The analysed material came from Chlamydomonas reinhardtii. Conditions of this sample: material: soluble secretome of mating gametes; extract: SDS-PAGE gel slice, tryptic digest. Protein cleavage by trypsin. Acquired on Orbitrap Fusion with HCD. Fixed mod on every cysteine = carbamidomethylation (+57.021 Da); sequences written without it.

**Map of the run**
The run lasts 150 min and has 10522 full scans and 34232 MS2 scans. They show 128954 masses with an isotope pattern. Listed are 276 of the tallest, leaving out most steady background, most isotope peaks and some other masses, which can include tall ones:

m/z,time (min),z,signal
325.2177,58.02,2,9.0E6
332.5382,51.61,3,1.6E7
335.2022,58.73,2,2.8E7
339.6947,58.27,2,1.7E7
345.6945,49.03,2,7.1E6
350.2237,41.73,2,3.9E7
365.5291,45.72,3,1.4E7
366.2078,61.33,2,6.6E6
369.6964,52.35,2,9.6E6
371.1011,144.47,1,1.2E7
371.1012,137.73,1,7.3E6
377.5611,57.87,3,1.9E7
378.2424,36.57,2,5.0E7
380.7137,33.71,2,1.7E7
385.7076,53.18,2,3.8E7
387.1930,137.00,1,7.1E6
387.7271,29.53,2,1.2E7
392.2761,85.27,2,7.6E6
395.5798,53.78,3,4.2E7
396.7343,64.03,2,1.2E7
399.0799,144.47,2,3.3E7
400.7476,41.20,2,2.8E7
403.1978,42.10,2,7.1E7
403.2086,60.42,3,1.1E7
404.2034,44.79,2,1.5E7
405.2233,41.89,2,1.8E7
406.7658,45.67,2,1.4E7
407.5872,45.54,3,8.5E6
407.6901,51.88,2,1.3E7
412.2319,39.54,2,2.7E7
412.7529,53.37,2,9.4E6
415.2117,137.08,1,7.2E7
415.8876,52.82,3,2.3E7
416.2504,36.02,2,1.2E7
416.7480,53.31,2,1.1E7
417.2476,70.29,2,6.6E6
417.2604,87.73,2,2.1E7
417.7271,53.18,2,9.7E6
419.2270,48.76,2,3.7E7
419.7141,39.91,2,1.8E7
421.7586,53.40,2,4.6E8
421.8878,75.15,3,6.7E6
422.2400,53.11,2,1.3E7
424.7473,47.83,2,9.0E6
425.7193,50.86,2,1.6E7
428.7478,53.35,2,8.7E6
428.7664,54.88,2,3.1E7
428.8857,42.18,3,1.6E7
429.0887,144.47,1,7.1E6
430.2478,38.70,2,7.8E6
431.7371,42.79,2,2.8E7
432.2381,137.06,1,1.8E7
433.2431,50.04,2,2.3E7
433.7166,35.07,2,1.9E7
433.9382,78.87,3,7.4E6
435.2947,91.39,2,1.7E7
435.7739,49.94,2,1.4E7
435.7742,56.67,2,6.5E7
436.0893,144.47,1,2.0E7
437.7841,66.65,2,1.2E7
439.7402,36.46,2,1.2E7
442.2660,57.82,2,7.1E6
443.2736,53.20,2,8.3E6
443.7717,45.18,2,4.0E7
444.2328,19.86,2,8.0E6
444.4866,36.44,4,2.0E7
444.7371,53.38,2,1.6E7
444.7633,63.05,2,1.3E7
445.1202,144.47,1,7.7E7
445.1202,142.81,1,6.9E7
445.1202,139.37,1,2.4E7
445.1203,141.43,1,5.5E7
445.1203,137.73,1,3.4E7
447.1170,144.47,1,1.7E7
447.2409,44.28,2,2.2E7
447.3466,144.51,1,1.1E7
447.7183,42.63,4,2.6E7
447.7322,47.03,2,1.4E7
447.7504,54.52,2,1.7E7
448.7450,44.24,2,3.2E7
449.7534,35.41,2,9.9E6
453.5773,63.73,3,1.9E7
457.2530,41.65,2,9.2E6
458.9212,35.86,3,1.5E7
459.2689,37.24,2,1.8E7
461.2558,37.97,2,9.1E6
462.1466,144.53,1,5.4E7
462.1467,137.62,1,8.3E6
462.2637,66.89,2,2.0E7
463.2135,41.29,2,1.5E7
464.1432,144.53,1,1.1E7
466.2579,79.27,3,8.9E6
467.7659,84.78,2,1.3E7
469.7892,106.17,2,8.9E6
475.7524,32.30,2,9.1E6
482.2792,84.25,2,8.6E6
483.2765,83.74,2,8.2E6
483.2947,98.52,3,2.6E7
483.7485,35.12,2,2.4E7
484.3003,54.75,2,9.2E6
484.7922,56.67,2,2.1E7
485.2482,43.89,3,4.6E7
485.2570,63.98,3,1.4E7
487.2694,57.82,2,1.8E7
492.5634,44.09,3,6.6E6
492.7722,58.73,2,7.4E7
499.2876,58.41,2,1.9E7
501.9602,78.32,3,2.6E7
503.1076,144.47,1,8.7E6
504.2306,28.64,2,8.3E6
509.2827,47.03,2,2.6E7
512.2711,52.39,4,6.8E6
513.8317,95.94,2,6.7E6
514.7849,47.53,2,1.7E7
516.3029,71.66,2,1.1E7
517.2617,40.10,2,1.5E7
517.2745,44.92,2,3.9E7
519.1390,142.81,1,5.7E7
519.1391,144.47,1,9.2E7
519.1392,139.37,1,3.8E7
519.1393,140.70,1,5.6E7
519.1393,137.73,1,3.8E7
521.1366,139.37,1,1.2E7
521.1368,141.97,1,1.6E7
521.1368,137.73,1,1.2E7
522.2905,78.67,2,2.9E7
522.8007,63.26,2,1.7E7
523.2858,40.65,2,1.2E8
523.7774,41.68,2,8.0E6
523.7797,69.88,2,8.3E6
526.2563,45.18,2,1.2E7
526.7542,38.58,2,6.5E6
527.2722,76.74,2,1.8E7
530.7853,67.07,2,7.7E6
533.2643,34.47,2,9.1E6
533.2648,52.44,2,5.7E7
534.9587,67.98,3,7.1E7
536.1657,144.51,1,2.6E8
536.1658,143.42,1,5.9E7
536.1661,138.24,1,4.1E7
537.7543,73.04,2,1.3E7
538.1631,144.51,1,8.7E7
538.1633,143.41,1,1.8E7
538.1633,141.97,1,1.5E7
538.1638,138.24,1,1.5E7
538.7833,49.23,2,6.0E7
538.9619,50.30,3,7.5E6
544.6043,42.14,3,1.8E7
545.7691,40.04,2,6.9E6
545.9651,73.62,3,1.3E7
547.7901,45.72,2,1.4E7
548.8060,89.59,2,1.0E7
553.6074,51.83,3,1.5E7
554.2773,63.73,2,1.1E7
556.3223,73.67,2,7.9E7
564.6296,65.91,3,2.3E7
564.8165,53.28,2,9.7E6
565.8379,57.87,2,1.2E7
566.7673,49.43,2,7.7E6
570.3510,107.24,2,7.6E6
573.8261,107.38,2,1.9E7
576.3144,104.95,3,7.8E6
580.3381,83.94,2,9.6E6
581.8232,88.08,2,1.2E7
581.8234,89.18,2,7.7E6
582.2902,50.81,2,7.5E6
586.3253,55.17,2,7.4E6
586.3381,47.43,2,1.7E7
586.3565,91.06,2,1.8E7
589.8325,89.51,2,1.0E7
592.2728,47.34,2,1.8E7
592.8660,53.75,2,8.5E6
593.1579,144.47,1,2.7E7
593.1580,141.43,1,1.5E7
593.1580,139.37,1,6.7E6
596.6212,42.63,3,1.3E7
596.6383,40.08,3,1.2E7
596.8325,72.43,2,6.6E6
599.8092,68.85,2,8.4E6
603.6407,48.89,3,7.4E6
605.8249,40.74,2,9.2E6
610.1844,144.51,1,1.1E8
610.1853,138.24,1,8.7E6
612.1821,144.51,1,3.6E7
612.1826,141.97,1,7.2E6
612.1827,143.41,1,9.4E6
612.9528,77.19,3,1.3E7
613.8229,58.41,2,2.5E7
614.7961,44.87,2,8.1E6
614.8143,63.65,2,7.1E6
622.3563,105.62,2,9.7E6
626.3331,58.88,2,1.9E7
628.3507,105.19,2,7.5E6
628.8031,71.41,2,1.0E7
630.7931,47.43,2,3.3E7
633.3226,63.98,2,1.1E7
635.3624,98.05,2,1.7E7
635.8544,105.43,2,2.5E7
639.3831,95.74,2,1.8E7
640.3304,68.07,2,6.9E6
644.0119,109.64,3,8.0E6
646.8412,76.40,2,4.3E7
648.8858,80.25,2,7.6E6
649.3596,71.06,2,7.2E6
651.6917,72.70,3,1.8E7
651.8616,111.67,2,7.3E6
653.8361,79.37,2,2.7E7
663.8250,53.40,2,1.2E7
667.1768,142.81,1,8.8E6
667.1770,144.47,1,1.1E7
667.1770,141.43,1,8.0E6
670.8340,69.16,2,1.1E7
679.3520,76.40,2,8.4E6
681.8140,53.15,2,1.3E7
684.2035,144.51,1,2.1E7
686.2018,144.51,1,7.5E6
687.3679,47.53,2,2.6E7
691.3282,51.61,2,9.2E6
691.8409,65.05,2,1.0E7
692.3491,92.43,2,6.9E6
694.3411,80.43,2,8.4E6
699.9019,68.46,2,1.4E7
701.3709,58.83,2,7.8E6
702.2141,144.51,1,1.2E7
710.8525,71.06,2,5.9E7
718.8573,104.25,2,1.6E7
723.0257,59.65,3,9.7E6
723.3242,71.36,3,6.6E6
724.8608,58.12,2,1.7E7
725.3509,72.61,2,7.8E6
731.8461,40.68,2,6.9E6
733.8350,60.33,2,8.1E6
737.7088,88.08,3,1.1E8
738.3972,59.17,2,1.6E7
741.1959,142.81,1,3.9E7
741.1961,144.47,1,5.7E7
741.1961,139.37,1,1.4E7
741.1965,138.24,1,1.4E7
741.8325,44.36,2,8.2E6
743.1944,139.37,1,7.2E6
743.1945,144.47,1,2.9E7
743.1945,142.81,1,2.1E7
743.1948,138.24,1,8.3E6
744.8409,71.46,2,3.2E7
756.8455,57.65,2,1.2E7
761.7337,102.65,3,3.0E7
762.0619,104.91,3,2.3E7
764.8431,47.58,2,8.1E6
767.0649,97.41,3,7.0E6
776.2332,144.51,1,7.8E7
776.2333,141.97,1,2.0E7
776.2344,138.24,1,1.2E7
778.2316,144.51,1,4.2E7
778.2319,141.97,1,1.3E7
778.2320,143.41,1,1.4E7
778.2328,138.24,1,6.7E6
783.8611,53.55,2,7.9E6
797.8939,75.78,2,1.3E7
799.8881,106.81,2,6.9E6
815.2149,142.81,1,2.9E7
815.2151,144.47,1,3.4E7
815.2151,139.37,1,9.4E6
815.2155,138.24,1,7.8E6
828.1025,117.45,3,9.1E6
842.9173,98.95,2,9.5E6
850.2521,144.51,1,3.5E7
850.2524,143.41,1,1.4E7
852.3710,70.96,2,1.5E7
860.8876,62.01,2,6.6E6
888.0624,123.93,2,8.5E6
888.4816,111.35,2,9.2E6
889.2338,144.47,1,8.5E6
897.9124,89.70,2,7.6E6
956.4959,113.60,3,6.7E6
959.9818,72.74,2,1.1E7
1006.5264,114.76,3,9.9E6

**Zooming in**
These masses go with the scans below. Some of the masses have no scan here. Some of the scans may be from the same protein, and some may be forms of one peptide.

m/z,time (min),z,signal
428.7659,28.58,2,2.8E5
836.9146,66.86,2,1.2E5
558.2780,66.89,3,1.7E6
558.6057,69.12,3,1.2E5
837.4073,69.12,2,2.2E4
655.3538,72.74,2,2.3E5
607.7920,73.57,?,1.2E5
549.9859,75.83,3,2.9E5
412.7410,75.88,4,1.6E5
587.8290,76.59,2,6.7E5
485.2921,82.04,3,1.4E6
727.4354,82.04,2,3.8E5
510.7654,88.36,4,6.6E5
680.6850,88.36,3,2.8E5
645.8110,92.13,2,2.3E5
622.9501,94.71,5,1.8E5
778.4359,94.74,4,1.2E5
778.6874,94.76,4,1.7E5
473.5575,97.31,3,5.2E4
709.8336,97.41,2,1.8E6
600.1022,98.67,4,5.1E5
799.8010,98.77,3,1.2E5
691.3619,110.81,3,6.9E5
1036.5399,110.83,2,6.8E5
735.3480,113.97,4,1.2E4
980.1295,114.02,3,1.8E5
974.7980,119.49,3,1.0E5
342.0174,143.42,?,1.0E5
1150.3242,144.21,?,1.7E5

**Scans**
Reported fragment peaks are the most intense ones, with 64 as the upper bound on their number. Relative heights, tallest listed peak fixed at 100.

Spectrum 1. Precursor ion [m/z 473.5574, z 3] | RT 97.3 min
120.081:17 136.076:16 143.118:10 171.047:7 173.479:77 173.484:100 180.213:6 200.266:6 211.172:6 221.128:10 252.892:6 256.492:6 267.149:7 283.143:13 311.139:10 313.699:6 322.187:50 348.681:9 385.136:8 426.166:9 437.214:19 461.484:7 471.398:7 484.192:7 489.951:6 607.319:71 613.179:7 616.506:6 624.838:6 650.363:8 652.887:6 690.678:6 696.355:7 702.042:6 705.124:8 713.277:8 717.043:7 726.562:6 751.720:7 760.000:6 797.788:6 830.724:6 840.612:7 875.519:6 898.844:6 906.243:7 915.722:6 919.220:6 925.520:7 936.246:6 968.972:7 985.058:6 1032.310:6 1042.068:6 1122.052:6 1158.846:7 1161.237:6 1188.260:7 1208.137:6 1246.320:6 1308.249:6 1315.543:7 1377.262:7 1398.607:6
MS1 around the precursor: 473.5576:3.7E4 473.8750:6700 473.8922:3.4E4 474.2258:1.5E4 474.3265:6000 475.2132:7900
Fragment matches: [(120.081, "Imm-F"), (136.076, "Imm-Y"), (283.143, "a2"), (311.139, "b2"), (322.187, "y2"), (426.166, "b3"), (437.214, "y3"), (607.319, "y5"), (713.277, "b6")]
Possible peptides:
#1 YFDADTVGLDFR | 99%
Source protein: Aspartate aminotransferase (CHLRE_02g097900v5, A8I263)

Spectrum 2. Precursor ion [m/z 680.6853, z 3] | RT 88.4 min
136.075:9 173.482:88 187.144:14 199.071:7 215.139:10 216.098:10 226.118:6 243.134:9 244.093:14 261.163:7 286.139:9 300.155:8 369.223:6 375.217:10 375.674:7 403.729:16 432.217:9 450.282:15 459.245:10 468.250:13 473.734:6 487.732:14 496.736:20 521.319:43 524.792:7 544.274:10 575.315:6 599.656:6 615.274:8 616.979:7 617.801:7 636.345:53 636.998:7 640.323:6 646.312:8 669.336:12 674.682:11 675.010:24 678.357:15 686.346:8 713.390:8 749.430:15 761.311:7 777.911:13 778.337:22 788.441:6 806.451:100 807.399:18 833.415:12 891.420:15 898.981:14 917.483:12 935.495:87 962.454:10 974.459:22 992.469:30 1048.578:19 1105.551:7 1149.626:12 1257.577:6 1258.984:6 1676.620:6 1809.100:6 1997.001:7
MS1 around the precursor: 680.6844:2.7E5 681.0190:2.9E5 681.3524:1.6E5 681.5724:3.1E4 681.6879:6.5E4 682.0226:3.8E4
Fragment matches: [(136.075, "Imm-Y"), (187.144, "int LT-CO"), (215.139, "int LT"), (216.098, "a2"), (243.134, "int IE"), (244.093, "b2"), (261.163, "y4(2+)"), (300.155, "int IEG"), (375.217, "y6(2+)"), (403.729, "y7(2+)"), (450.282, "y3"), (459.245, "y8-H2O(2+)"), (468.250, "y8(2+)"), (487.732, "b8-H2O(2+)"), (496.736, "b8(2+)"), (521.319, "y4"), (524.792, "y9(2+)"), (544.274, "b9-H2O(2+)"), (575.315, "y10(2+)"), (599.656, "y15(3+)"), (615.274, "b5"), (617.801, "b10(2+)"), (636.345, "y5"), (646.312, "b11(2+)"), (674.682, "precursor-H2O(3+)"), (675.010, "precursor-NH3(3+)"), (713.390, "y12(2+)"), (749.430, "y6"), (761.311, "b6-NH3"), (777.911, "y13(2+)"), (778.337, "b6"), (788.441, "y7-H2O"), (806.451, "y7"), (891.420, "b7"), (898.981, "y15(2+)"), (917.483, "y8-H2O"), (935.495, "y8"), (974.459, "b8-H2O"), (992.469, "b8"), (1048.578, "y9"), (1105.551, "b9"), (1149.626, "y10")]
Possible peptides:
#1 NENKEYLTIEGLDAFRK | 99%
Source protein: Aspartate aminotransferase (CHLRE_02g097900v5, A8I263)
Likely interfering peptide: DGLLEFSETPPR, 2+, precursor 680.84. Ions: b3 286.139, y3 369.223, y6 686.346, y7 833.415, y8 962.454

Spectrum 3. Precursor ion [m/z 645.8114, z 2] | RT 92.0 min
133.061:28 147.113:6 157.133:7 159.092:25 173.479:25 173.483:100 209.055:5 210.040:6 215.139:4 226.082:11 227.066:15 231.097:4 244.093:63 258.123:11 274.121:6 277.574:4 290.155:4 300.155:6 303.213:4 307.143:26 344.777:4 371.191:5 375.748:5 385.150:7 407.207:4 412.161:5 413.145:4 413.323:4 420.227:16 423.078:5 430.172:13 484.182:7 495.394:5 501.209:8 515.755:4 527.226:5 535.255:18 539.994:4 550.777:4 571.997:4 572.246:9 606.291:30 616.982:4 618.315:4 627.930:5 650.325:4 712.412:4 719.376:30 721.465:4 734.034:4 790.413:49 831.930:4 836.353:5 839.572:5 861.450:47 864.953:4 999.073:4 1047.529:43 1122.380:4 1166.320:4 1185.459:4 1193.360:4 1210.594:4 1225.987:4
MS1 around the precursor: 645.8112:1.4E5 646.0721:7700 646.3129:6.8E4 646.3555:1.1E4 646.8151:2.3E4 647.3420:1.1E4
Fragment matches: [(147.113, "y1"), (159.092, "Imm-W"), (226.082, "b2-H2O"), (227.066, "b2-NH3"), (244.093, "b2"), (258.123, "int WA"), (274.121, "int LC"), (300.155, "int IAD"), (307.143, "y2"), (371.191, "int AIAD"), (412.161, "b3-H2O"), (413.145, "b3-NH3"), (420.227, "y3"), (430.172, "b3"), (484.182, "b4-NH3"), (501.209, "b4"), (515.755, "y9-NH3(2+)"), (535.255, "y4"), (572.246, "b5"), (606.291, "y5"), (719.376, "y6"), (790.413, "y7"), (861.450, "y8"), (1047.529, "y9")]
Possible peptides:
#1 DQWAAIADLCK | 99%
Source protein: Aspartate aminotransferase (CHLRE_02g097900v5, A8I263)

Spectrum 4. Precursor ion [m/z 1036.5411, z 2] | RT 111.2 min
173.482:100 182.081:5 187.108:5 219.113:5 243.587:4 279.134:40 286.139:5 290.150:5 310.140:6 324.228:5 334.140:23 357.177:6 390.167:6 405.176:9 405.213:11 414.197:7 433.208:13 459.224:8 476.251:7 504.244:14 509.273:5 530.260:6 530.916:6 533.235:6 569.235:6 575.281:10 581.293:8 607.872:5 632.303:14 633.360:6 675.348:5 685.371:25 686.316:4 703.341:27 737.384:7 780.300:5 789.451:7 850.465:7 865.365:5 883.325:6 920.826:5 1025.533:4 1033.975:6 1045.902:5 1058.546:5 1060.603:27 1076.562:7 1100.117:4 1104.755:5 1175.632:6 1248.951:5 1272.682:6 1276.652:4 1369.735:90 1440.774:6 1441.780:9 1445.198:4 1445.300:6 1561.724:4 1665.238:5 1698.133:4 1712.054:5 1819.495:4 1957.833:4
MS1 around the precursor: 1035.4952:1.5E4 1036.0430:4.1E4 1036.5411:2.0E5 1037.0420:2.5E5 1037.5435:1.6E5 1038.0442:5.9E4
Fragment matches: [(187.108, "int VS"), (219.113, "b2"), (286.139, "int ADV"), (310.140, "int PPD"), (324.228, "int PIL"), (334.140, "b3"), (357.177, "int ADVA"), (405.213, "a4"), (414.197, "int DVAQ"), (433.208, "b4"), (476.251, "y4-H2O"), (504.244, "b5"), (581.293, "y5"), (632.303, "b6"), (633.360, "int PPDPIL"), (675.348, "a7"), (685.371, "y13(2+)"), (686.316, "b7-NH3"), (703.341, "b7"), (737.384, "y7"), (850.465, "y8"), (1060.603, "y10"), (1175.632, "y11"), (1272.682, "y12"), (1369.735, "y13"), (1440.774, "y14"), (1441.780, "y14+i")]
Possible peptides:
#1 FADVAQAPPDPILGVSEAFK | 99%
Source protein: Aspartate aminotransferase (CHLRE_02g097900v5, A8I263)

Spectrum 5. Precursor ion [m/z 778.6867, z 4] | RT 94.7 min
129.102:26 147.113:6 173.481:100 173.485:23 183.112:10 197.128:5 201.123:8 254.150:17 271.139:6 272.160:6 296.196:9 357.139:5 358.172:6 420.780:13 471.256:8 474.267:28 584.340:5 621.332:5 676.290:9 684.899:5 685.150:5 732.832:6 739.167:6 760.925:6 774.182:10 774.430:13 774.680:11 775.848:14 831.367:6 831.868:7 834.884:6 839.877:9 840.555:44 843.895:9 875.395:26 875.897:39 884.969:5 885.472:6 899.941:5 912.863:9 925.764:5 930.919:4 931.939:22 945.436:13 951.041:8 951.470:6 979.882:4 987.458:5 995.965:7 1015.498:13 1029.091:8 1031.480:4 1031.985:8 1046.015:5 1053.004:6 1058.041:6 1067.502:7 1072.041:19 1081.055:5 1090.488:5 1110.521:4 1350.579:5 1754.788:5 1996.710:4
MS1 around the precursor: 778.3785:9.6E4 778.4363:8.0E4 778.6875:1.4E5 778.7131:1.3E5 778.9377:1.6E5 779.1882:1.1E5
Fragment matches: [(129.102, "y1-H2O"), (147.113, "y1"), (357.139, "b4-H2O"), (420.780, "y8(2+)"), (774.182, "precursor-NH3(4+)"), (774.430, "precursor-NH3(4+)+i"), (774.680, "precursor-NH3(4+)+2i"), (840.555, "y8"), (912.863, "y25(3+)"), (951.041, "y17(2+)"), (951.470, "b18(2+)"), (1015.498, "b19(2+)"), (1029.091, "y19(2+)"), (1072.041, "b20(2+)")]
Possible peptides:
#1 ASTDPNKLNLGVGAYRDEQLKPVVLSVVK at M+1 | 90%
Source protein: Aspartate aminotransferase (CHLRE_02g097900v5, A8I263)

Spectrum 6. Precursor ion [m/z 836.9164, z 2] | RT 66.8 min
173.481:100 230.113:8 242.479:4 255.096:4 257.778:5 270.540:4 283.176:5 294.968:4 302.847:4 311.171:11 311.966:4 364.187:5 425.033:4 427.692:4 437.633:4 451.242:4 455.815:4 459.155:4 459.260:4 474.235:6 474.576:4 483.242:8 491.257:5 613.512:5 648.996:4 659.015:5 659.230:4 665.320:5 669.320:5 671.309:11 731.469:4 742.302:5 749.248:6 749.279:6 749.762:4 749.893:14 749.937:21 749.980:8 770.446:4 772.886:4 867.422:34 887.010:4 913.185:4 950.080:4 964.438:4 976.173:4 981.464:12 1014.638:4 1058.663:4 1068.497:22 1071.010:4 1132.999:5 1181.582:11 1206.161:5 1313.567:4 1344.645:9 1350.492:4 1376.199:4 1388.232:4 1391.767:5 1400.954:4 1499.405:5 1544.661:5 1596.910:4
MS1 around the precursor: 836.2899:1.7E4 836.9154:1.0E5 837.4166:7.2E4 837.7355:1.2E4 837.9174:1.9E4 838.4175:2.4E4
Fragment matches: [(230.113, "b3"), (311.171, "b4-H2O"), (364.187, "int TVY"), (474.235, "b5-H2O"), (483.242, "y4"), (669.320, "y5"), (772.886, "y13(2+)"), (867.422, "y7"), (964.438, "y8-NH3"), (981.464, "y8"), (1068.497, "y9"), (1181.582, "y10"), (1344.645, "y11")]
Possible peptides:
#1 GATVYLSNPTWGNHR | 99%
Source protein: Aspartate aminotransferase (CHLRE_02g097900v5, A8I263)

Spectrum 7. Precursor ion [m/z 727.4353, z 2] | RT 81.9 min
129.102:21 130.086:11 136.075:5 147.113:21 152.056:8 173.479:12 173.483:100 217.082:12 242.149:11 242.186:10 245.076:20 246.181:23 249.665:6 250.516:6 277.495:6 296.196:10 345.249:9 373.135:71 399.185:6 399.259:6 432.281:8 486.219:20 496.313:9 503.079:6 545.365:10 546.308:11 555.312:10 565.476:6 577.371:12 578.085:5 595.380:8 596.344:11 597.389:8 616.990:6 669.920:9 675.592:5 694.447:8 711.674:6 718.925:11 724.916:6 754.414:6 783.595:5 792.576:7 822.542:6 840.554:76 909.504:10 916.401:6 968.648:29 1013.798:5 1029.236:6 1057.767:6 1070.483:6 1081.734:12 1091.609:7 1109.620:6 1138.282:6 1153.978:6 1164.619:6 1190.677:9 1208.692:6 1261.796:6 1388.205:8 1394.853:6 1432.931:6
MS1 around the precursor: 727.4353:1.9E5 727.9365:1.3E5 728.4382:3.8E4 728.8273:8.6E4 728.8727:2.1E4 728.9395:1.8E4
Fragment matches: [(129.102, "y1-H2O"), (130.086, "y1-NH3"), (147.113, "y1"), (217.082, "a2"), (242.149, "int QL"), (242.186, "int LK"), (245.076, "b2"), (246.181, "y2"), (296.196, "int PVV"), (345.249, "y3"), (373.135, "b3"), (399.259, "int VVLS"), (432.281, "y4"), (486.219, "b4"), (496.313, "int PVVLS"), (545.365, "y5"), (546.308, "b10-H2O(2+)"), (555.312, "b10(2+)"), (595.380, "int PVVLSV"), (669.920, "y12(2+)"), (718.925, "precursor-NH3(2+)"), (822.542, "y8-H2O"), (840.554, "y8"), (909.504, "b8"), (968.648, "y9"), (1081.734, "y10"), (1091.609, "b10-H2O"), (1109.620, "b10"), (1190.677, "b11-H2O"), (1208.692, "b11")]
Possible peptides:
#1 DEQLKPVVLSVVK | 99%
Source protein: Aspartate aminotransferase (CHLRE_02g097900v5, A8I263)

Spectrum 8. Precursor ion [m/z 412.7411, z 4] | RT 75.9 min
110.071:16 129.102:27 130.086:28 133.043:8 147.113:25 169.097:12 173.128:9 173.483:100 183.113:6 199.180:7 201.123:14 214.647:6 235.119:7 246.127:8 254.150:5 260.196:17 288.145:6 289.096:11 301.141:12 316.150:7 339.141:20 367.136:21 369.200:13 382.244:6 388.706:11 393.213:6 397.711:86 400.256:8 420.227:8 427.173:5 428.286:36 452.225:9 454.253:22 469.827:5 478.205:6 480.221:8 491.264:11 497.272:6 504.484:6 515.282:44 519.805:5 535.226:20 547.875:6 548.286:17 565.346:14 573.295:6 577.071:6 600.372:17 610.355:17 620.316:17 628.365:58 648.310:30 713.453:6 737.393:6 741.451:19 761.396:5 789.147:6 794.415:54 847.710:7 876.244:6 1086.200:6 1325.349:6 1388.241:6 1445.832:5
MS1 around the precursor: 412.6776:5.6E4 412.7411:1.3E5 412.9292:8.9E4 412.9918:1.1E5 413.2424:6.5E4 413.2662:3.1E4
Fragment matches: [(110.071, "Imm-H"), (129.102, "y1-H2O"), (130.086, "y1-NH3"), (147.113, "y1"), (169.097, "int PA"), (173.128, "int TV-CO"), (183.113, "b2-NH3"), (201.123, "int TV"), (214.647, "y4(2+)"), (235.119, "int HP"), (260.196, "y2"), (316.150, "int TVD"), (367.136, "int GGDH"), (369.200, "y7(2+)"), (382.244, "b4-H2O"), (388.706, "y8-H2O(2+)"), (397.711, "y8(2+)"), (400.256, "b4"), (428.286, "y4"), (454.253, "y9(2+)"), (497.272, "b5-H2O"), (515.282, "b5"), (565.346, "y5"), (600.372, "a6"), (610.355, "b6-H2O"), (628.365, "b6"), (713.453, "a7"), (737.393, "y7"), (741.451, "b7"), (794.415, "y8")]
Possible peptides:
#1 KATVDLLLGGDHPAIK | 99%
Source protein: Aspartate aminotransferase (CHLRE_02g097900v5, A8I263)

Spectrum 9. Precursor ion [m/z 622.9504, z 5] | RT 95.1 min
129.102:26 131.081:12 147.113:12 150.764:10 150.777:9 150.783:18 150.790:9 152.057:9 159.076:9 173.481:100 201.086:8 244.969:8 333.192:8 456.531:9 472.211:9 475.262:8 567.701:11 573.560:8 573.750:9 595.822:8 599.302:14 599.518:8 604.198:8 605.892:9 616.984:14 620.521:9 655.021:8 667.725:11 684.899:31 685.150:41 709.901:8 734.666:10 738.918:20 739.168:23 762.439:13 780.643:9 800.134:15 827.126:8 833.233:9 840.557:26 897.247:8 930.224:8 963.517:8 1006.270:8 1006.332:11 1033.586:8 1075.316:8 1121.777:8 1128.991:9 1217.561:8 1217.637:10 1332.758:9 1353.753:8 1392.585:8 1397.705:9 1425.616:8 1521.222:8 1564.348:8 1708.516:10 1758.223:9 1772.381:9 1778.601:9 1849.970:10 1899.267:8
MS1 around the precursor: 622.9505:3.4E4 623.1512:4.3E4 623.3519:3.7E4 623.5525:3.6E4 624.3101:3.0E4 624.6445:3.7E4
Fragment matches: [(129.102, "y1-H2O"), (131.081, "a2"), (147.113, "y1"), (159.076, "b2"), (472.211, "b5"), (840.557, "y8")]
Possible peptides:
#1 ASTDPNKLNLGVGAYRDEQLKPVVLSVVK | 60%
Source protein: Aspartate aminotransferase (CHLRE_02g097900v5, A8I263), if the peptide is right

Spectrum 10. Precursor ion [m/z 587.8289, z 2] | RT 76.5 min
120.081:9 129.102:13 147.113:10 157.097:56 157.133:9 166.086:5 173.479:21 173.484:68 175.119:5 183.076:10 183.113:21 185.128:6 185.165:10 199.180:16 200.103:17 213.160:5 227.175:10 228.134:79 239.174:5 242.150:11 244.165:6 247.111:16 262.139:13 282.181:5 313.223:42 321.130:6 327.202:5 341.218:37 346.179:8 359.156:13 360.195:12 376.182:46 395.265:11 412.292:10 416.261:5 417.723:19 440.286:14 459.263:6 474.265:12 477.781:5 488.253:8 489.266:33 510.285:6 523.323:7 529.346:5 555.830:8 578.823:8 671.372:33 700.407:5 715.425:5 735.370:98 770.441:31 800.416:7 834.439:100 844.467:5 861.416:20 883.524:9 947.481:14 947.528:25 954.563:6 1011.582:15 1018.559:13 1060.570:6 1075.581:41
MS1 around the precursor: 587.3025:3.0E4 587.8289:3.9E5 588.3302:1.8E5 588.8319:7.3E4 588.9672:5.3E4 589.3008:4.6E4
Fragment matches: [(129.102, "a2"), (147.113, "y1"), (157.097, "b2"), (157.133, "int AL-CO"), (185.128, "int AL"), (185.165, "int LV-CO"), (213.160, "int LV"), (228.134, "b3"), (242.150, "int GAL"), (247.111, "int VM[Oxidation]"), (262.139, "y2"), (313.223, "a4"), (327.202, "int VLN"), (341.218, "b4"), (346.179, "int VM[Oxidation]V"), (359.156, "y3-NH3"), (360.195, "int LVM[Oxidation]"), (376.182, "y3"), (412.292, "a5"), (417.723, "y7(2+)"), (440.286, "b5"), (459.263, "int LVM[Oxidation]V"), (474.265, "y8(2+)"), (489.266, "y4"), (523.323, "b6-CH4SO"), (555.830, "precursor-CH4SO(2+)"), (578.823, "precursor-H2O(2+)"), (671.372, "y6-CH4SO"), (735.370, "y6"), (770.441, "y7-CH4SO"), (834.439, "y7"), (883.524, "y8-CH4SO"), (947.528, "y8"), (954.563, "y9-CH4SO"), (1011.582, "y10-CH4SO"), (1018.559, "y9"), (1075.581, "y10")]
Possible peptides:
#1 VGALVM[Oxidation]VLNDK | 99%
Source protein: Aspartate aminotransferase (CHLRE_02g097900v5, A8I263)

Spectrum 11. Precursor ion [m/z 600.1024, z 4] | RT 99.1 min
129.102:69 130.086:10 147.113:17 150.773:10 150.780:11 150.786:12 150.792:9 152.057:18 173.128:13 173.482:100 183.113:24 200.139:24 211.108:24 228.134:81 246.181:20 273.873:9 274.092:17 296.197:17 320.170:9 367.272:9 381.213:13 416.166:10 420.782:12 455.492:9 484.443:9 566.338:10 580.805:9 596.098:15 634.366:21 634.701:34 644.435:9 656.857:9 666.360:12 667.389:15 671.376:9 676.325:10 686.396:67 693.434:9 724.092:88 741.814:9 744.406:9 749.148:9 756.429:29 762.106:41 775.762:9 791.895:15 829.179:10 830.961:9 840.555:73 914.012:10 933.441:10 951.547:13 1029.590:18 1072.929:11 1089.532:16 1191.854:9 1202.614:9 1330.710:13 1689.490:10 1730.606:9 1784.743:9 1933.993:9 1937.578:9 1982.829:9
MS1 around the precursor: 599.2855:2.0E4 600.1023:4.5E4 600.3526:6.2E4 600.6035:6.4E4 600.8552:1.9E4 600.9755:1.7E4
Against scan 7, this peptide measures about 943.52 Da heavier. Shared peaks include scan 7's y1, y2 and y8.
Fragment matches: [(129.102, "y1-H2O"), (130.086, "y1-NH3"), (147.113, "y1"), (173.128, "y3(2+)"), (200.139, "a2"), (211.108, "b2-NH3"), (228.134, "b2"), (246.181, "y2"), (296.197, "int PVV"), (320.170, "int YR"), (381.213, "b4-NH3"), (420.782, "y8(2+)"), (634.366, "y17(3+)"), (634.701, "y17(3+)+i"), (644.435, "y6"), (667.389, "y18(3+)"), (686.396, "y19(3+)"), (724.092, "y20(3+)"), (762.106, "y21(3+)"), (840.555, "y8")]
Possible peptides:
#1 LNLGVGAYRDEQLKPVVLSVVK | 90%
Source protein: Aspartate aminotransferase (CHLRE_02g097900v5, A8I263)

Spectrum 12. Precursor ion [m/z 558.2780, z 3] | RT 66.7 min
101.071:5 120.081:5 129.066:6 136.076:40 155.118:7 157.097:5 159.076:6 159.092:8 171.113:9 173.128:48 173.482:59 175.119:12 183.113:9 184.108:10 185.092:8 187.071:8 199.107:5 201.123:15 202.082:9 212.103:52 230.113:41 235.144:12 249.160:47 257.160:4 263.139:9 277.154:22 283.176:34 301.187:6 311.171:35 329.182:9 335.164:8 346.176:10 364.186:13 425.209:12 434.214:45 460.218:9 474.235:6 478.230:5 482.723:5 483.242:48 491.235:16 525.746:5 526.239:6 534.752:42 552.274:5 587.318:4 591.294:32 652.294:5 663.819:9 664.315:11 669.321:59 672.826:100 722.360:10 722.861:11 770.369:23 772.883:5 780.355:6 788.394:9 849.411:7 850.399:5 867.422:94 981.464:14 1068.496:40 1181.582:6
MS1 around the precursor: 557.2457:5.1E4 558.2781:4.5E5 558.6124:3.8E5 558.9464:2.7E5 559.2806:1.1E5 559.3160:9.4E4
Same neutral mass as scan 6, at another charge and at about the same time. Shared peaks include scan 6's b3, y4, y5, y7, y8, y9, y10 and y13(2+).
Fragment matches: [(101.071, "a2"), (129.066, "b2"), (136.076, "Imm-Y"), (159.092, "Imm-W"), (171.113, "int PT-CO"), (173.128, "int TV-CO"), (175.119, "y1"), (183.113, "int TV-H2O"), (199.107, "int PT"), (201.123, "int TV"), (202.082, "int SN"), (212.103, "b3-H2O"), (230.113, "b3"), (235.144, "int VY-CO"), (249.160, "int YL-CO"), (263.139, "int VY"), (277.154, "int YL"), (301.187, "a4"), (311.171, "b4-H2O"), (329.182, "b4"), (335.164, "y5(2+)"), (346.176, "int TVY-H2O"), (364.186, "int TVY"), (425.209, "y7-H2O(2+)"), (434.214, "y7(2+)"), (474.235, "b5-H2O"), (478.230, "int YLSN"), (482.723, "y8-NH3(2+)"), (483.242, "y4"), (491.235, "y8(2+)"), (525.746, "y9-H2O(2+)"), (526.239, "y9-NH3(2+)"), (534.752, "y9(2+)"), (552.274, "precursor-H2O(3+)"), (587.318, "b6-H2O"), (591.294, "y10(2+)"), (652.294, "y5-NH3"), (663.819, "y11-H2O(2+)"), (664.315, "y11-NH3(2+)"), (669.321, "y5"), (672.826, "y11(2+)"), (722.360, "y12(2+)"), (722.861, "y12(2+)+i"), (770.369, "y6"), (772.883, "y13(2+)"), (788.394, "b8-H2O"), (849.411, "y7-H2O"), (850.399, "y7-NH3"), (867.422, "y7"), (981.464, "y8"), (1068.496, "y9"), (1181.582, "y10")]
Possible peptides:
#1 GATVYLSNPTWGNHR | 99%
Source protein: Aspartate aminotransferase (CHLRE_02g097900v5, A8I263)

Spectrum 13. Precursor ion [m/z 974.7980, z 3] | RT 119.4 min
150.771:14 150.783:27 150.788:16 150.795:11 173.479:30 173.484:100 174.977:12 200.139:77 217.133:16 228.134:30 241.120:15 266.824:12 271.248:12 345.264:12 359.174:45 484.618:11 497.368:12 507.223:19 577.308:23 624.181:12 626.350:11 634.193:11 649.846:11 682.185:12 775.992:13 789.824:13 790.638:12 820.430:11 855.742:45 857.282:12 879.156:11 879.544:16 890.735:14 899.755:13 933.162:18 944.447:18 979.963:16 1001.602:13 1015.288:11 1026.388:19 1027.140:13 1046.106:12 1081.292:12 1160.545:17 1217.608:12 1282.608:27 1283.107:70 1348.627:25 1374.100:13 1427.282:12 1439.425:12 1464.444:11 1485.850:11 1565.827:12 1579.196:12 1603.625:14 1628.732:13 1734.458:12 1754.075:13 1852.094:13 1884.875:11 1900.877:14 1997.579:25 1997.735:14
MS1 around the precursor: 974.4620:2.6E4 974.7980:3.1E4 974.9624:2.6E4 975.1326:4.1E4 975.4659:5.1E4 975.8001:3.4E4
Fragment matches: [(200.139, "a2"), (228.134, "b2"), (359.174, "b3"), (507.223, "int PFFD"), (577.308, "y5"), (820.430, "y7"), (944.447, "y17(2+)"), (979.963, "y18(2+)"), (1160.545, "y21(2+)"), (1282.608, "y23(2+)"), (1283.107, "y23(2+)+i")]
Possible peptides:
#1 NLMPFFDVAYQGFATGDLDKDAYAPR | 90%
Source protein: Aspartate aminotransferase (CHLRE_02g097900v5, A8I263)

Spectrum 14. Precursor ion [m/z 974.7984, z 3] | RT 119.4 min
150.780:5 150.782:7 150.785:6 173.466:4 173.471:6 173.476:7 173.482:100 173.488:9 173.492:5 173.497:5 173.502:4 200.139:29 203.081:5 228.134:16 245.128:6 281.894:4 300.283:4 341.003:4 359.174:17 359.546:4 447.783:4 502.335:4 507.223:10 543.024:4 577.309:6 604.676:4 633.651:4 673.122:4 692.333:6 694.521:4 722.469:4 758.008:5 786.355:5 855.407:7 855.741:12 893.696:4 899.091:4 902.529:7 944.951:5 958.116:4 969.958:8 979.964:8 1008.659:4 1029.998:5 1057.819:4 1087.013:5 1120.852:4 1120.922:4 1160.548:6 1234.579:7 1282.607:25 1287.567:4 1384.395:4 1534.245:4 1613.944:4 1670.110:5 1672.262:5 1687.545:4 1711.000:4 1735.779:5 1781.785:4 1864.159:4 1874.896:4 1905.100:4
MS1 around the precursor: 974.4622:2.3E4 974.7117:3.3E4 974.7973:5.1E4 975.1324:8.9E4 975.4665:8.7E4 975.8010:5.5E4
Same precursor as scan 13 and at about the same time. Shared peaks include that scan's b2, b3, y5, y18(2+), y21(2+) and y23(2+).
Fragment matches: [(200.139, "a2"), (228.134, "b2"), (245.128, "y4-NH3(2+)"), (359.174, "b3"), (507.223, "int PFFD"), (577.309, "y5"), (692.333, "y6"), (855.407, "y23(3+)"), (855.741, "y23(3+)+i"), (899.091, "y24(3+)"), (979.964, "y18(2+)"), (1087.013, "y20(2+)"), (1160.548, "y21(2+)"), (1282.607, "y23(2+)")]
Possible peptides:
#1 NLMPFFDVAYQGFATGDLDKDAYAPR | 90%
Source protein: Aspartate aminotransferase (CHLRE_02g097900v5, A8I263)

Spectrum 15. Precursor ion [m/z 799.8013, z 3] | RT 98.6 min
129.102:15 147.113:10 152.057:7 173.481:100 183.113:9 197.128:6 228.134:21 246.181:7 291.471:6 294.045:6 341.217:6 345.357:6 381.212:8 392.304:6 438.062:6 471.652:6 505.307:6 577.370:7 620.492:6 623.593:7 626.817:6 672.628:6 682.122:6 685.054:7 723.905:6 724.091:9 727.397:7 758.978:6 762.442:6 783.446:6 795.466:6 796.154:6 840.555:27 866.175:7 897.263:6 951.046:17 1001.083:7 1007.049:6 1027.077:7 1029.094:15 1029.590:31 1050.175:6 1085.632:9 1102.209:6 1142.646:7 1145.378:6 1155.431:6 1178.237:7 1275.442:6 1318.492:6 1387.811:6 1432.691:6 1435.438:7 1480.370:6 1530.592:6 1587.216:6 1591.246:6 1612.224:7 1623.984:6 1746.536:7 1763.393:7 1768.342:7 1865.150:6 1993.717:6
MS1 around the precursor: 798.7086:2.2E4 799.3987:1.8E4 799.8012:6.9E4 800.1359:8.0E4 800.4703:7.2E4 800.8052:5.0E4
The same neutral mass as scan 11, at another charge and at about the same time. Shared peaks include scan 11's b2, y1, y2, y8 and y20(3+).
Fragment matches: [(129.102, "y1-H2O"), (147.113, "y1"), (228.134, "b2"), (246.181, "y2"), (341.217, "b3"), (381.212, "b4-NH3"), (724.091, "y20(3+)"), (840.555, "y8"), (951.046, "y17(2+)"), (1027.077, "b19(2+)"), (1029.094, "y19(2+)"), (1029.590, "y19(2+)+i"), (1085.632, "y20(2+)"), (1142.646, "y21(2+)")]
Possible peptides:
#1 LNLGVGAYRDEQLKPVVLSVVK | 90%
Source protein: Aspartate aminotransferase (CHLRE_02g097900v5, A8I263)

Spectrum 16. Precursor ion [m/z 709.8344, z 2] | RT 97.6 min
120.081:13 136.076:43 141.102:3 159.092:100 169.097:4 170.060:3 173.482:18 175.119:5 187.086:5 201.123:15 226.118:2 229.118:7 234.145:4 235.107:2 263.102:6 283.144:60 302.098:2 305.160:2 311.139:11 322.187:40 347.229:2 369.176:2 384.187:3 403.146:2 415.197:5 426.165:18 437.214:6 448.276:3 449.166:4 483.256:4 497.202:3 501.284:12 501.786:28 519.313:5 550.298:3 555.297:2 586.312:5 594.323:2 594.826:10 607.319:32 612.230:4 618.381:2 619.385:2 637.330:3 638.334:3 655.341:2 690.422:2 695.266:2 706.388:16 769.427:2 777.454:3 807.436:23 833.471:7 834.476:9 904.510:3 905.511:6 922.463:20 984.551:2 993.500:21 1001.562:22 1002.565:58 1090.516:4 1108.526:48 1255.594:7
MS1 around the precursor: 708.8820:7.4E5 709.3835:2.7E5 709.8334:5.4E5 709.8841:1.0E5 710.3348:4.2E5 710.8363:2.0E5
Same neutral mass as scan 1, at another charge and at about the same time. The peaks in common include scan 1's b2, b3, y2, y3 and y5.
Fragment matches: [(120.081, "Imm-F"), (136.076, "Imm-Y"), (175.119, "y1"), (201.123, "int TV"), (235.107, "int FD-CO"), (263.102, "int FD"), (283.144, "a2"), (302.098, "int DAD"), (305.160, "y2-NH3"), (311.139, "b2"), (322.187, "y2"), (403.146, "int DADT"), (426.165, "b3"), (437.214, "y3"), (449.166, "int FDAD"), (497.202, "b4"), (550.298, "y4"), (607.319, "y5"), (612.230, "b5"), (695.266, "b6-H2O"), (706.388, "y6"), (807.436, "y7"), (922.463, "y8"), (993.500, "y9"), (1090.516, "y10-H2O"), (1108.526, "y10"), (1255.594, "y11")]
Possible peptides:
#1 YFDADTVGLDFR | 99%
Source protein: Aspartate aminotransferase (CHLRE_02g097900v5, A8I263)
Likely interfering peptide: DLWPAGSAVATLSK, 2+, precursor 708.38. Ions: b2 229.118, y2 234.145, y3 347.229, b3 415.197, y4 448.276, y5 519.313, y6 618.381, y9 833.471, y10 904.510, y11 1001.562

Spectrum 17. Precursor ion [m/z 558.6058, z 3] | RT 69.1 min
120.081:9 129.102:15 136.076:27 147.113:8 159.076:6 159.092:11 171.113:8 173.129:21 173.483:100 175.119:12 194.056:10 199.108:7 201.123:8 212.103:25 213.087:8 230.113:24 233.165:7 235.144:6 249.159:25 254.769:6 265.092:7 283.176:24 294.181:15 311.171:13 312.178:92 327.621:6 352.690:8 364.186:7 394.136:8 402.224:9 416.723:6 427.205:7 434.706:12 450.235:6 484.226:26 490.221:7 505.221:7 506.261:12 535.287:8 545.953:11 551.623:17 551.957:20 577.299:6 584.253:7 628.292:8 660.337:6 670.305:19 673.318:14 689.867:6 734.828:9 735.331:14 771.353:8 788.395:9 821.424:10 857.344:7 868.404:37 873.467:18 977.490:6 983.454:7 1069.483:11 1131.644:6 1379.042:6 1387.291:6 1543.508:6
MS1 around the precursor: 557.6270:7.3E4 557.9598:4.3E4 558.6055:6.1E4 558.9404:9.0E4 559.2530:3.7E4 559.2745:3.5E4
Relative to scan 6, the neutral mass is about 0.98 Da heavier. Shared peaks include that scan's b3. Moved by the same mass: scan 6's y4 to 484.226, y5 to 670.305, y7 to 868.404, y9 to 1069.483.
Fragment matches: [(136.076, "Imm-Y"), (159.092, "Imm-W"), (175.119, "y1"), (212.103, "b3-H2O"), (230.113, "b3"), (311.171, "b4-H2O"), (312.178, "y2"), (364.186, "int TVY"), (427.205, "y3"), (434.706, "y7(2+)"), (484.226, "y4"), (670.305, "y5"), (673.318, "y11(2+)"), (771.353, "y6"), (788.395, "b8-H2O"), (868.404, "y7"), (1069.483, "y9")]
Possible peptides:
#1 GATVYLSNPTWGN[Deamidated]HR | 99%
Source protein: Aspartate aminotransferase (CHLRE_02g097900v5, A8I263)

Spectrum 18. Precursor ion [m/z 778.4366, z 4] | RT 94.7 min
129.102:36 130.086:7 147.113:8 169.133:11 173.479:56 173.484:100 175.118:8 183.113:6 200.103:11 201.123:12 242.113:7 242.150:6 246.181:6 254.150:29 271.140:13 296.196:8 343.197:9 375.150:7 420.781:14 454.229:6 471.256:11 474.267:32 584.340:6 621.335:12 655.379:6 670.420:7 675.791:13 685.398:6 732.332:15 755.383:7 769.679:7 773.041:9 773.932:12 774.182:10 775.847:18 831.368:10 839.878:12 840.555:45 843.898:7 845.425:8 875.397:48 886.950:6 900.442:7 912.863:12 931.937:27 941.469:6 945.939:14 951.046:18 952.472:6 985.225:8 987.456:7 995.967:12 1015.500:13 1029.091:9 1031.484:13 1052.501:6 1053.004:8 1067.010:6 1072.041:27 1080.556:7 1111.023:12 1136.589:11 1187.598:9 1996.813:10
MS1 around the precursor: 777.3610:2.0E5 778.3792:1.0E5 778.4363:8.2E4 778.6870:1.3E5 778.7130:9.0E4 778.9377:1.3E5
Relative to scan 15, this peptide measures about 713.34 Da heavier. Recurring here: scan 15's y1, y2, y8, y17(2+) and y19(2+). Shifted by that mass: that scan's b2 to 941.469 (b9 here).
Fragment matches: [(129.102, "y1-H2O"), (130.086, "y1-NH3"), (147.113, "y1"), (242.113, "b3-H2O"), (246.181, "y2"), (296.196, "int PVV"), (375.150, "b4"), (420.781, "y8(2+)"), (773.932, "precursor-H2O(4+)"), (774.182, "precursor-NH3(4+)"), (840.555, "y8"), (886.950, "b17(2+)"), (912.863, "y25(3+)"), (941.469, "b9"), (951.046, "y17(2+)"), (1015.500, "b19(2+)"), (1029.091, "y19(2+)"), (1072.041, "b20(2+)")]
Possible peptides:
#1 ASTDPNKLNLGVGAYRDEQLKPVVLSVVK | 90%
Source protein: Aspartate aminotransferase (CHLRE_02g097900v5, A8I263)
Likely interfering peptide: ISAAQIAQSINM[Oxidation]EDSHFPTTR, 3+, precursor 778.38. Ions: y1 175.118, b2 201.123, b4 343.197, b5 471.256, y4 474.267, b6 584.340, y5 621.335, b7 655.379, y7 845.425

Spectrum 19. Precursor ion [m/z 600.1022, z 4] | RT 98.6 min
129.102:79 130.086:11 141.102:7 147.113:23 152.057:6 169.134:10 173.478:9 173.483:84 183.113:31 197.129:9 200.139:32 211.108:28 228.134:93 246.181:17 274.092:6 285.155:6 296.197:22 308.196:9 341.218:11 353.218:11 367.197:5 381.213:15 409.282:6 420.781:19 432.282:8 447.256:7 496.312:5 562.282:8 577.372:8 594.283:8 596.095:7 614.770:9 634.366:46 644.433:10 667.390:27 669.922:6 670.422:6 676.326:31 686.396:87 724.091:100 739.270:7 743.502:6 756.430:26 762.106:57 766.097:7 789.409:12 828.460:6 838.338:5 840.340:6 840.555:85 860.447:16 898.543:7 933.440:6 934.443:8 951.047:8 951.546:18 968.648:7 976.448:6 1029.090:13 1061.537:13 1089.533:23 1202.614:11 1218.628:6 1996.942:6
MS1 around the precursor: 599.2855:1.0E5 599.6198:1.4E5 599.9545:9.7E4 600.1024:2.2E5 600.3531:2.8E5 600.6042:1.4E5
Same precursor as scan 11 and at about the same time. Shared peaks include scan 11's y6, y8, y8(2+), y17(3+), y18(3+), y19(3+), y20(3+) and y21(3+).
Fragment matches: [(129.102, "y1-H2O"), (130.086, "y1-NH3"), (147.113, "y1"), (169.134, "int PV-CO"), (197.129, "int PV"), (200.139, "a2"), (211.108, "b2-NH3"), (228.134, "b2"), (246.181, "y2"), (285.155, "int NLG"), (296.197, "int PVV"), (341.218, "b3"), (381.213, "b4-NH3"), (409.282, "int PVVL"), (420.781, "y8(2+)"), (432.282, "y4"), (496.312, "int PVVLS"), (634.366, "y17(3+)"), (644.433, "y6"), (667.390, "y18(3+)"), (669.922, "y12(2+)"), (670.422, "y12(2+)+i"), (686.396, "y19(3+)"), (724.091, "y20(3+)"), (743.502, "y7"), (762.106, "y21(3+)"), (840.555, "y8"), (951.047, "y17(2+)"), (968.648, "y9"), (1029.090, "y19(2+)")]
Possible peptides:
#1 LNLGVGAYRDEQLKPVVLSVVK | 99%
Source protein: Aspartate aminotransferase (CHLRE_02g097900v5, A8I263)

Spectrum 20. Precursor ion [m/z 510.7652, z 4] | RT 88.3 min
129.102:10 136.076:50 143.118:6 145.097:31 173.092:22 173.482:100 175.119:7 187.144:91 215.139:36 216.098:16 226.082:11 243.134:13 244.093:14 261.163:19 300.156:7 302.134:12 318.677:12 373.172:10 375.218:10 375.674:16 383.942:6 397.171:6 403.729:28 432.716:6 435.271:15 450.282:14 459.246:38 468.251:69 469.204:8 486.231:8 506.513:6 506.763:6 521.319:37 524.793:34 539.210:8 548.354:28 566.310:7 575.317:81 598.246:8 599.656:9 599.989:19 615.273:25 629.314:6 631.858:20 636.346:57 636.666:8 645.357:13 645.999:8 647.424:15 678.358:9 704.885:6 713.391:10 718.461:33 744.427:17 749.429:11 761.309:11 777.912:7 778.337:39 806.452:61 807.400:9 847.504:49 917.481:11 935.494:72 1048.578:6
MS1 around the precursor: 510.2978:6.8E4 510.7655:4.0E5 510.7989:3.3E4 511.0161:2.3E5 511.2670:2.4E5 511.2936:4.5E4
The same neutral mass as scan 2, at another charge and at about the same time. Recurring here: scan 2's y8, y8(2+), y9, y9(2+), y10(2+), y12(2+), y13(2+) and y15(3+).
Fragment matches: [(129.102, "y1-H2O"), (136.076, "Imm-Y"), (187.144, "int LT-CO"), (215.139, "int LT"), (216.098, "a2"), (226.082, "b2-H2O"), (243.134, "int IE"), (244.093, "b2"), (261.163, "y4(2+)"), (300.156, "int IEG"), (318.677, "y5(2+)"), (375.218, "y6(2+)"), (403.729, "y7(2+)"), (450.282, "y3"), (459.246, "y8-H2O(2+)"), (468.251, "y8(2+)"), (469.204, "b4-NH3"), (486.231, "b4"), (506.513, "precursor-NH3(4+)"), (506.763, "precursor-NH3(4+)+i"), (521.319, "y4"), (524.793, "y9(2+)"), (566.310, "y10-H2O(2+)"), (575.317, "y10(2+)"), (598.246, "b5-NH3"), (599.656, "y15(3+)"), (615.273, "b5"), (631.858, "y11(2+)"), (636.346, "y5"), (713.391, "y12(2+)"), (749.429, "y6"), (761.309, "b6-NH3"), (777.912, "y13(2+)"), (778.337, "b6"), (806.452, "y7"), (917.481, "y8-H2O"), (935.494, "y8"), (1048.578, "y9")]
Possible peptides:
#1 NENKEYLTIEGLDAFRK | 99%
Source protein: Aspartate aminotransferase (CHLRE_02g097900v5, A8I263)

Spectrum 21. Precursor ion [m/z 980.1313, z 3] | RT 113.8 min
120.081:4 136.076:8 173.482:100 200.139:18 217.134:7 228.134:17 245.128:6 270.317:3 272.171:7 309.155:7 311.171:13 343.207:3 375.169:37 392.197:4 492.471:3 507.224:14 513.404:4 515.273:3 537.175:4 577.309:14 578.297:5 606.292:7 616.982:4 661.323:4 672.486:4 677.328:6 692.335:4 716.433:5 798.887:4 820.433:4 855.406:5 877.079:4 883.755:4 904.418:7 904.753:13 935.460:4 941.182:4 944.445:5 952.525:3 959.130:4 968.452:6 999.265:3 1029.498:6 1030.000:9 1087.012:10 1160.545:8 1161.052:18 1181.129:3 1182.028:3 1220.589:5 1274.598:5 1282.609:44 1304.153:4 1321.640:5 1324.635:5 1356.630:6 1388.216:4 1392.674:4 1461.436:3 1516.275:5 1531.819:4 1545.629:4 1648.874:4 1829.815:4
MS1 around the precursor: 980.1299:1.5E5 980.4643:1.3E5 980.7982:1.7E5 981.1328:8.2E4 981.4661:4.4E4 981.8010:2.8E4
Against scan 14, the neutral mass is about 16.00 Da heavier. Recurring here: that scan's b2, y5, y6, y20(2+), y21(2+), y23(2+) and y23(3+). Moved by the same mass, divided by the ion's charge: scan 14's b3 to 375.169, y24(3+) to 904.418.
Fragment matches: [(120.081, "Imm-F"), (136.076, "Imm-Y"), (200.139, "a2"), (228.134, "b2"), (245.128, "y4-NH3(2+)"), (272.171, "y2"), (311.171, "b3-CH4SO"), (343.207, "y3"), (375.169, "b3"), (392.197, "int PFF"), (507.224, "int PFFD"), (577.309, "y5"), (606.292, "int PFFDV"), (661.323, "y12(2+)"), (677.328, "int PFFDVA"), (692.335, "y6"), (798.887, "y15(2+)"), (820.433, "y7"), (855.406, "y23(3+)"), (904.418, "y24(3+)"), (904.753, "y24(3+)+i"), (935.460, "y8"), (944.445, "y17(2+)"), (1029.498, "y19(2+)"), (1030.000, "y19(2+)+i"), (1087.012, "y20(2+)"), (1160.545, "y21(2+)"), (1161.052, "y21(2+)+i"), (1220.589, "y11"), (1282.609, "y23(2+)"), (1321.640, "y12"), (1392.674, "y13")]
Possible peptides:
#1 NLM[Oxidation]PFFDVAYQGFATGDLDKDAYAPR | 99%
Source protein: Aspartate aminotransferase (CHLRE_02g097900v5, A8I263)

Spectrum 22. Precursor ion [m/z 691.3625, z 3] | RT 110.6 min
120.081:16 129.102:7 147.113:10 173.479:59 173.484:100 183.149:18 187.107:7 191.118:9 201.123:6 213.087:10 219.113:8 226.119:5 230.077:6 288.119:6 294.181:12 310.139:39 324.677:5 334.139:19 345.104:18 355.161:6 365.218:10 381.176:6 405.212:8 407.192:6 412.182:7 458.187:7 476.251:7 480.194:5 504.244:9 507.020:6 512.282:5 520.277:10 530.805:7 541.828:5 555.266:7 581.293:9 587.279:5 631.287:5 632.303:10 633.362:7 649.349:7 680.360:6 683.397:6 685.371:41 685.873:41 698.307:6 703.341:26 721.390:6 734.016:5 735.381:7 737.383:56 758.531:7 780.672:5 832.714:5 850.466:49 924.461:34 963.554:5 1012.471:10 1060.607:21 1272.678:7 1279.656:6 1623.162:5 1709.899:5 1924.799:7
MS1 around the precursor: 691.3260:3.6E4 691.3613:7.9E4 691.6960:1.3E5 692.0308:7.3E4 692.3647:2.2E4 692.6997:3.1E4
The same neutral mass as scan 4, in a different charge state. The peaks in common include scan 4's b6, b7, y5, y7, y8, y10, y12 and y13(2+).
Fragment matches: [(120.081, "Imm-F"), (129.102, "y1-H2O"), (147.113, "y1"), (191.118, "a2"), (219.113, "b2"), (288.119, "int SEA"), (294.181, "y2"), (310.139, "int PPD"), (334.139, "b3"), (365.218, "y3"), (381.176, "int APPD"), (407.192, "int PPDP"), (476.251, "y4-H2O"), (504.244, "b5"), (520.277, "int PPDPI"), (530.805, "y10(2+)"), (581.293, "y5"), (632.303, "b6"), (633.362, "int PPDPIL"), (680.360, "y6"), (685.371, "y13(2+)"), (685.873, "y13(2+)+i"), (703.341, "b7"), (737.383, "y7"), (850.466, "y8"), (963.554, "y9"), (1012.471, "b10"), (1060.607, "y10"), (1272.678, "y12")]
Possible peptides:
#1 FADVAQAPPDPILGVSEAFK | 99%
Source protein: Aspartate aminotransferase (CHLRE_02g097900v5, A8I263)

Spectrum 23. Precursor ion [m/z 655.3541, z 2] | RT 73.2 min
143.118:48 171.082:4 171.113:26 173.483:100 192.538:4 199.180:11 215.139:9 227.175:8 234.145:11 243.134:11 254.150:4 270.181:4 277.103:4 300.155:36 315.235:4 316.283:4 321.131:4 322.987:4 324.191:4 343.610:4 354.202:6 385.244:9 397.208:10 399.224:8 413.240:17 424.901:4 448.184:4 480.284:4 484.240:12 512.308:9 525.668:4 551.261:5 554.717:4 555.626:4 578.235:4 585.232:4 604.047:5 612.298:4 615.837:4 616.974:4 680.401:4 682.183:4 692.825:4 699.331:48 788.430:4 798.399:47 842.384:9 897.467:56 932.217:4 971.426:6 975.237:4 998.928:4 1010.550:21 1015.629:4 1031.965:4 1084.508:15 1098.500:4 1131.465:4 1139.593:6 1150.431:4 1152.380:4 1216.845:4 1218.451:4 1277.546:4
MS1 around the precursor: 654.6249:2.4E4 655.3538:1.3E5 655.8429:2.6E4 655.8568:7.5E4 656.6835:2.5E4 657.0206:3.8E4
Fragment matches: [(143.118, "a2"), (171.113, "b2"), (215.139, "int LE-CO"), (234.145, "y2"), (243.134, "int LE"), (300.155, "b3"), (385.244, "a4"), (397.208, "y3"), (413.240, "b4"), (484.240, "y4"), (512.308, "b5"), (612.298, "y5"), (680.401, "b7-H2O"), (699.331, "y6"), (798.399, "y7"), (897.467, "y8"), (1010.550, "y9"), (1139.593, "y10")]
Possible peptides:
#1 GLEIVVSQSYSK | 99%
Source protein: Aspartate aminotransferase (CHLRE_02g097900v5, A8I263)

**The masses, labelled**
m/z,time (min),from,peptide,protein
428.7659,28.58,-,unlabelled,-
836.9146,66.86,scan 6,GATVYLSNPTWGNHR,Aspartate aminotransferase (A8I263)
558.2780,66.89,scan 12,GATVYLSNPTWGNHR,Aspartate aminotransferase (A8I263)
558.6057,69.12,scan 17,GATVYLSNPTWGN[Deamidated]HR,Aspartate aminotransferase (A8I263)
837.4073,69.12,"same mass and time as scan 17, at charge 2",GATVYLSNPTWGN[Deamidated]HR,Aspartate aminotransferase (A8I263)
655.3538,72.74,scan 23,GLEIVVSQSYSK,Aspartate aminotransferase (A8I263)
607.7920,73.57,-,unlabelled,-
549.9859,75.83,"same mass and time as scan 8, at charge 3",KATVDLLLGGDHPAIK,Aspartate aminotransferase (A8I263)
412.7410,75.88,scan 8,KATVDLLLGGDHPAIK,Aspartate aminotransferase (A8I263)
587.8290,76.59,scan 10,VGALVM[Oxidation]VLNDK,Aspartate aminotransferase (A8I263)
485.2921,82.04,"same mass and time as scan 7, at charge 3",DEQLKPVVLSVVK,Aspartate aminotransferase (A8I263)
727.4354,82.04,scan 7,DEQLKPVVLSVVK,Aspartate aminotransferase (A8I263)
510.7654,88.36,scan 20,NENKEYLTIEGLDAFRK,Aspartate aminotransferase (A8I263)
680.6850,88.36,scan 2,NENKEYLTIEGLDAFRK,Aspartate aminotransferase (A8I263)
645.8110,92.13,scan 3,DQWAAIADLCK,Aspartate aminotransferase (A8I263)
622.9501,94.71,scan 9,ASTDPNKLNLGVGAYRDEQLKPVVLSVVK (uncertain),"Aspartate aminotransferase (A8I263), if the peptide is right"
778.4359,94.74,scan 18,ASTDPNKLNLGVGAYRDEQLKPVVLSVVK,Aspartate aminotransferase (A8I263)
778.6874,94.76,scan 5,ASTDPNKLNLGVGAYRDEQLKPVVLSVVK at M+1,Aspartate aminotransferase (A8I263)
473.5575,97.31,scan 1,YFDADTVGLDFR,Aspartate aminotransferase (A8I263)
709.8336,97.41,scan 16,YFDADTVGLDFR,Aspartate aminotransferase (A8I263)
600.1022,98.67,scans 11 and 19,LNLGVGAYRDEQLKPVVLSVVK,Aspartate aminotransferase (A8I263)
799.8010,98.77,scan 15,LNLGVGAYRDEQLKPVVLSVVK,Aspartate aminotransferase (A8I263)
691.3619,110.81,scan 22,FADVAQAPPDPILGVSEAFK,Aspartate aminotransferase (A8I263)
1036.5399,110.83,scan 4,FADVAQAPPDPILGVSEAFK,Aspartate aminotransferase (A8I263)
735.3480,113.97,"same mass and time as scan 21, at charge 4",NLM[Oxidation]PFFDVAYQGFATGDLDKDAYAPR,Aspartate aminotransferase (A8I263)
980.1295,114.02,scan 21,NLM[Oxidation]PFFDVAYQGFATGDLDKDAYAPR,Aspartate aminotransferase (A8I263)
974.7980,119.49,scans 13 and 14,NLMPFFDVAYQGFATGDLDKDAYAPR,Aspartate aminotransferase (A8I263)
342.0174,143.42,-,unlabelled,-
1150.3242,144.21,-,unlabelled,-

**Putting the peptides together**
- Scans 1, 2, 3, 4, 5, 6, 7, 8, 10, 11, 12, 13, 14, 15, 16, 17, 18, 19, 20, 21, 22 and 23: 12 peptides of Aspartate aminotransferase (CHLRE_02g097900v5, A8I263). These scans cover residues 30-78, 88-119, 148-162, 177-188, 220-230, 233-258, 264-275 and 284-294 of its 428 residues. Scan 9 may belong here too.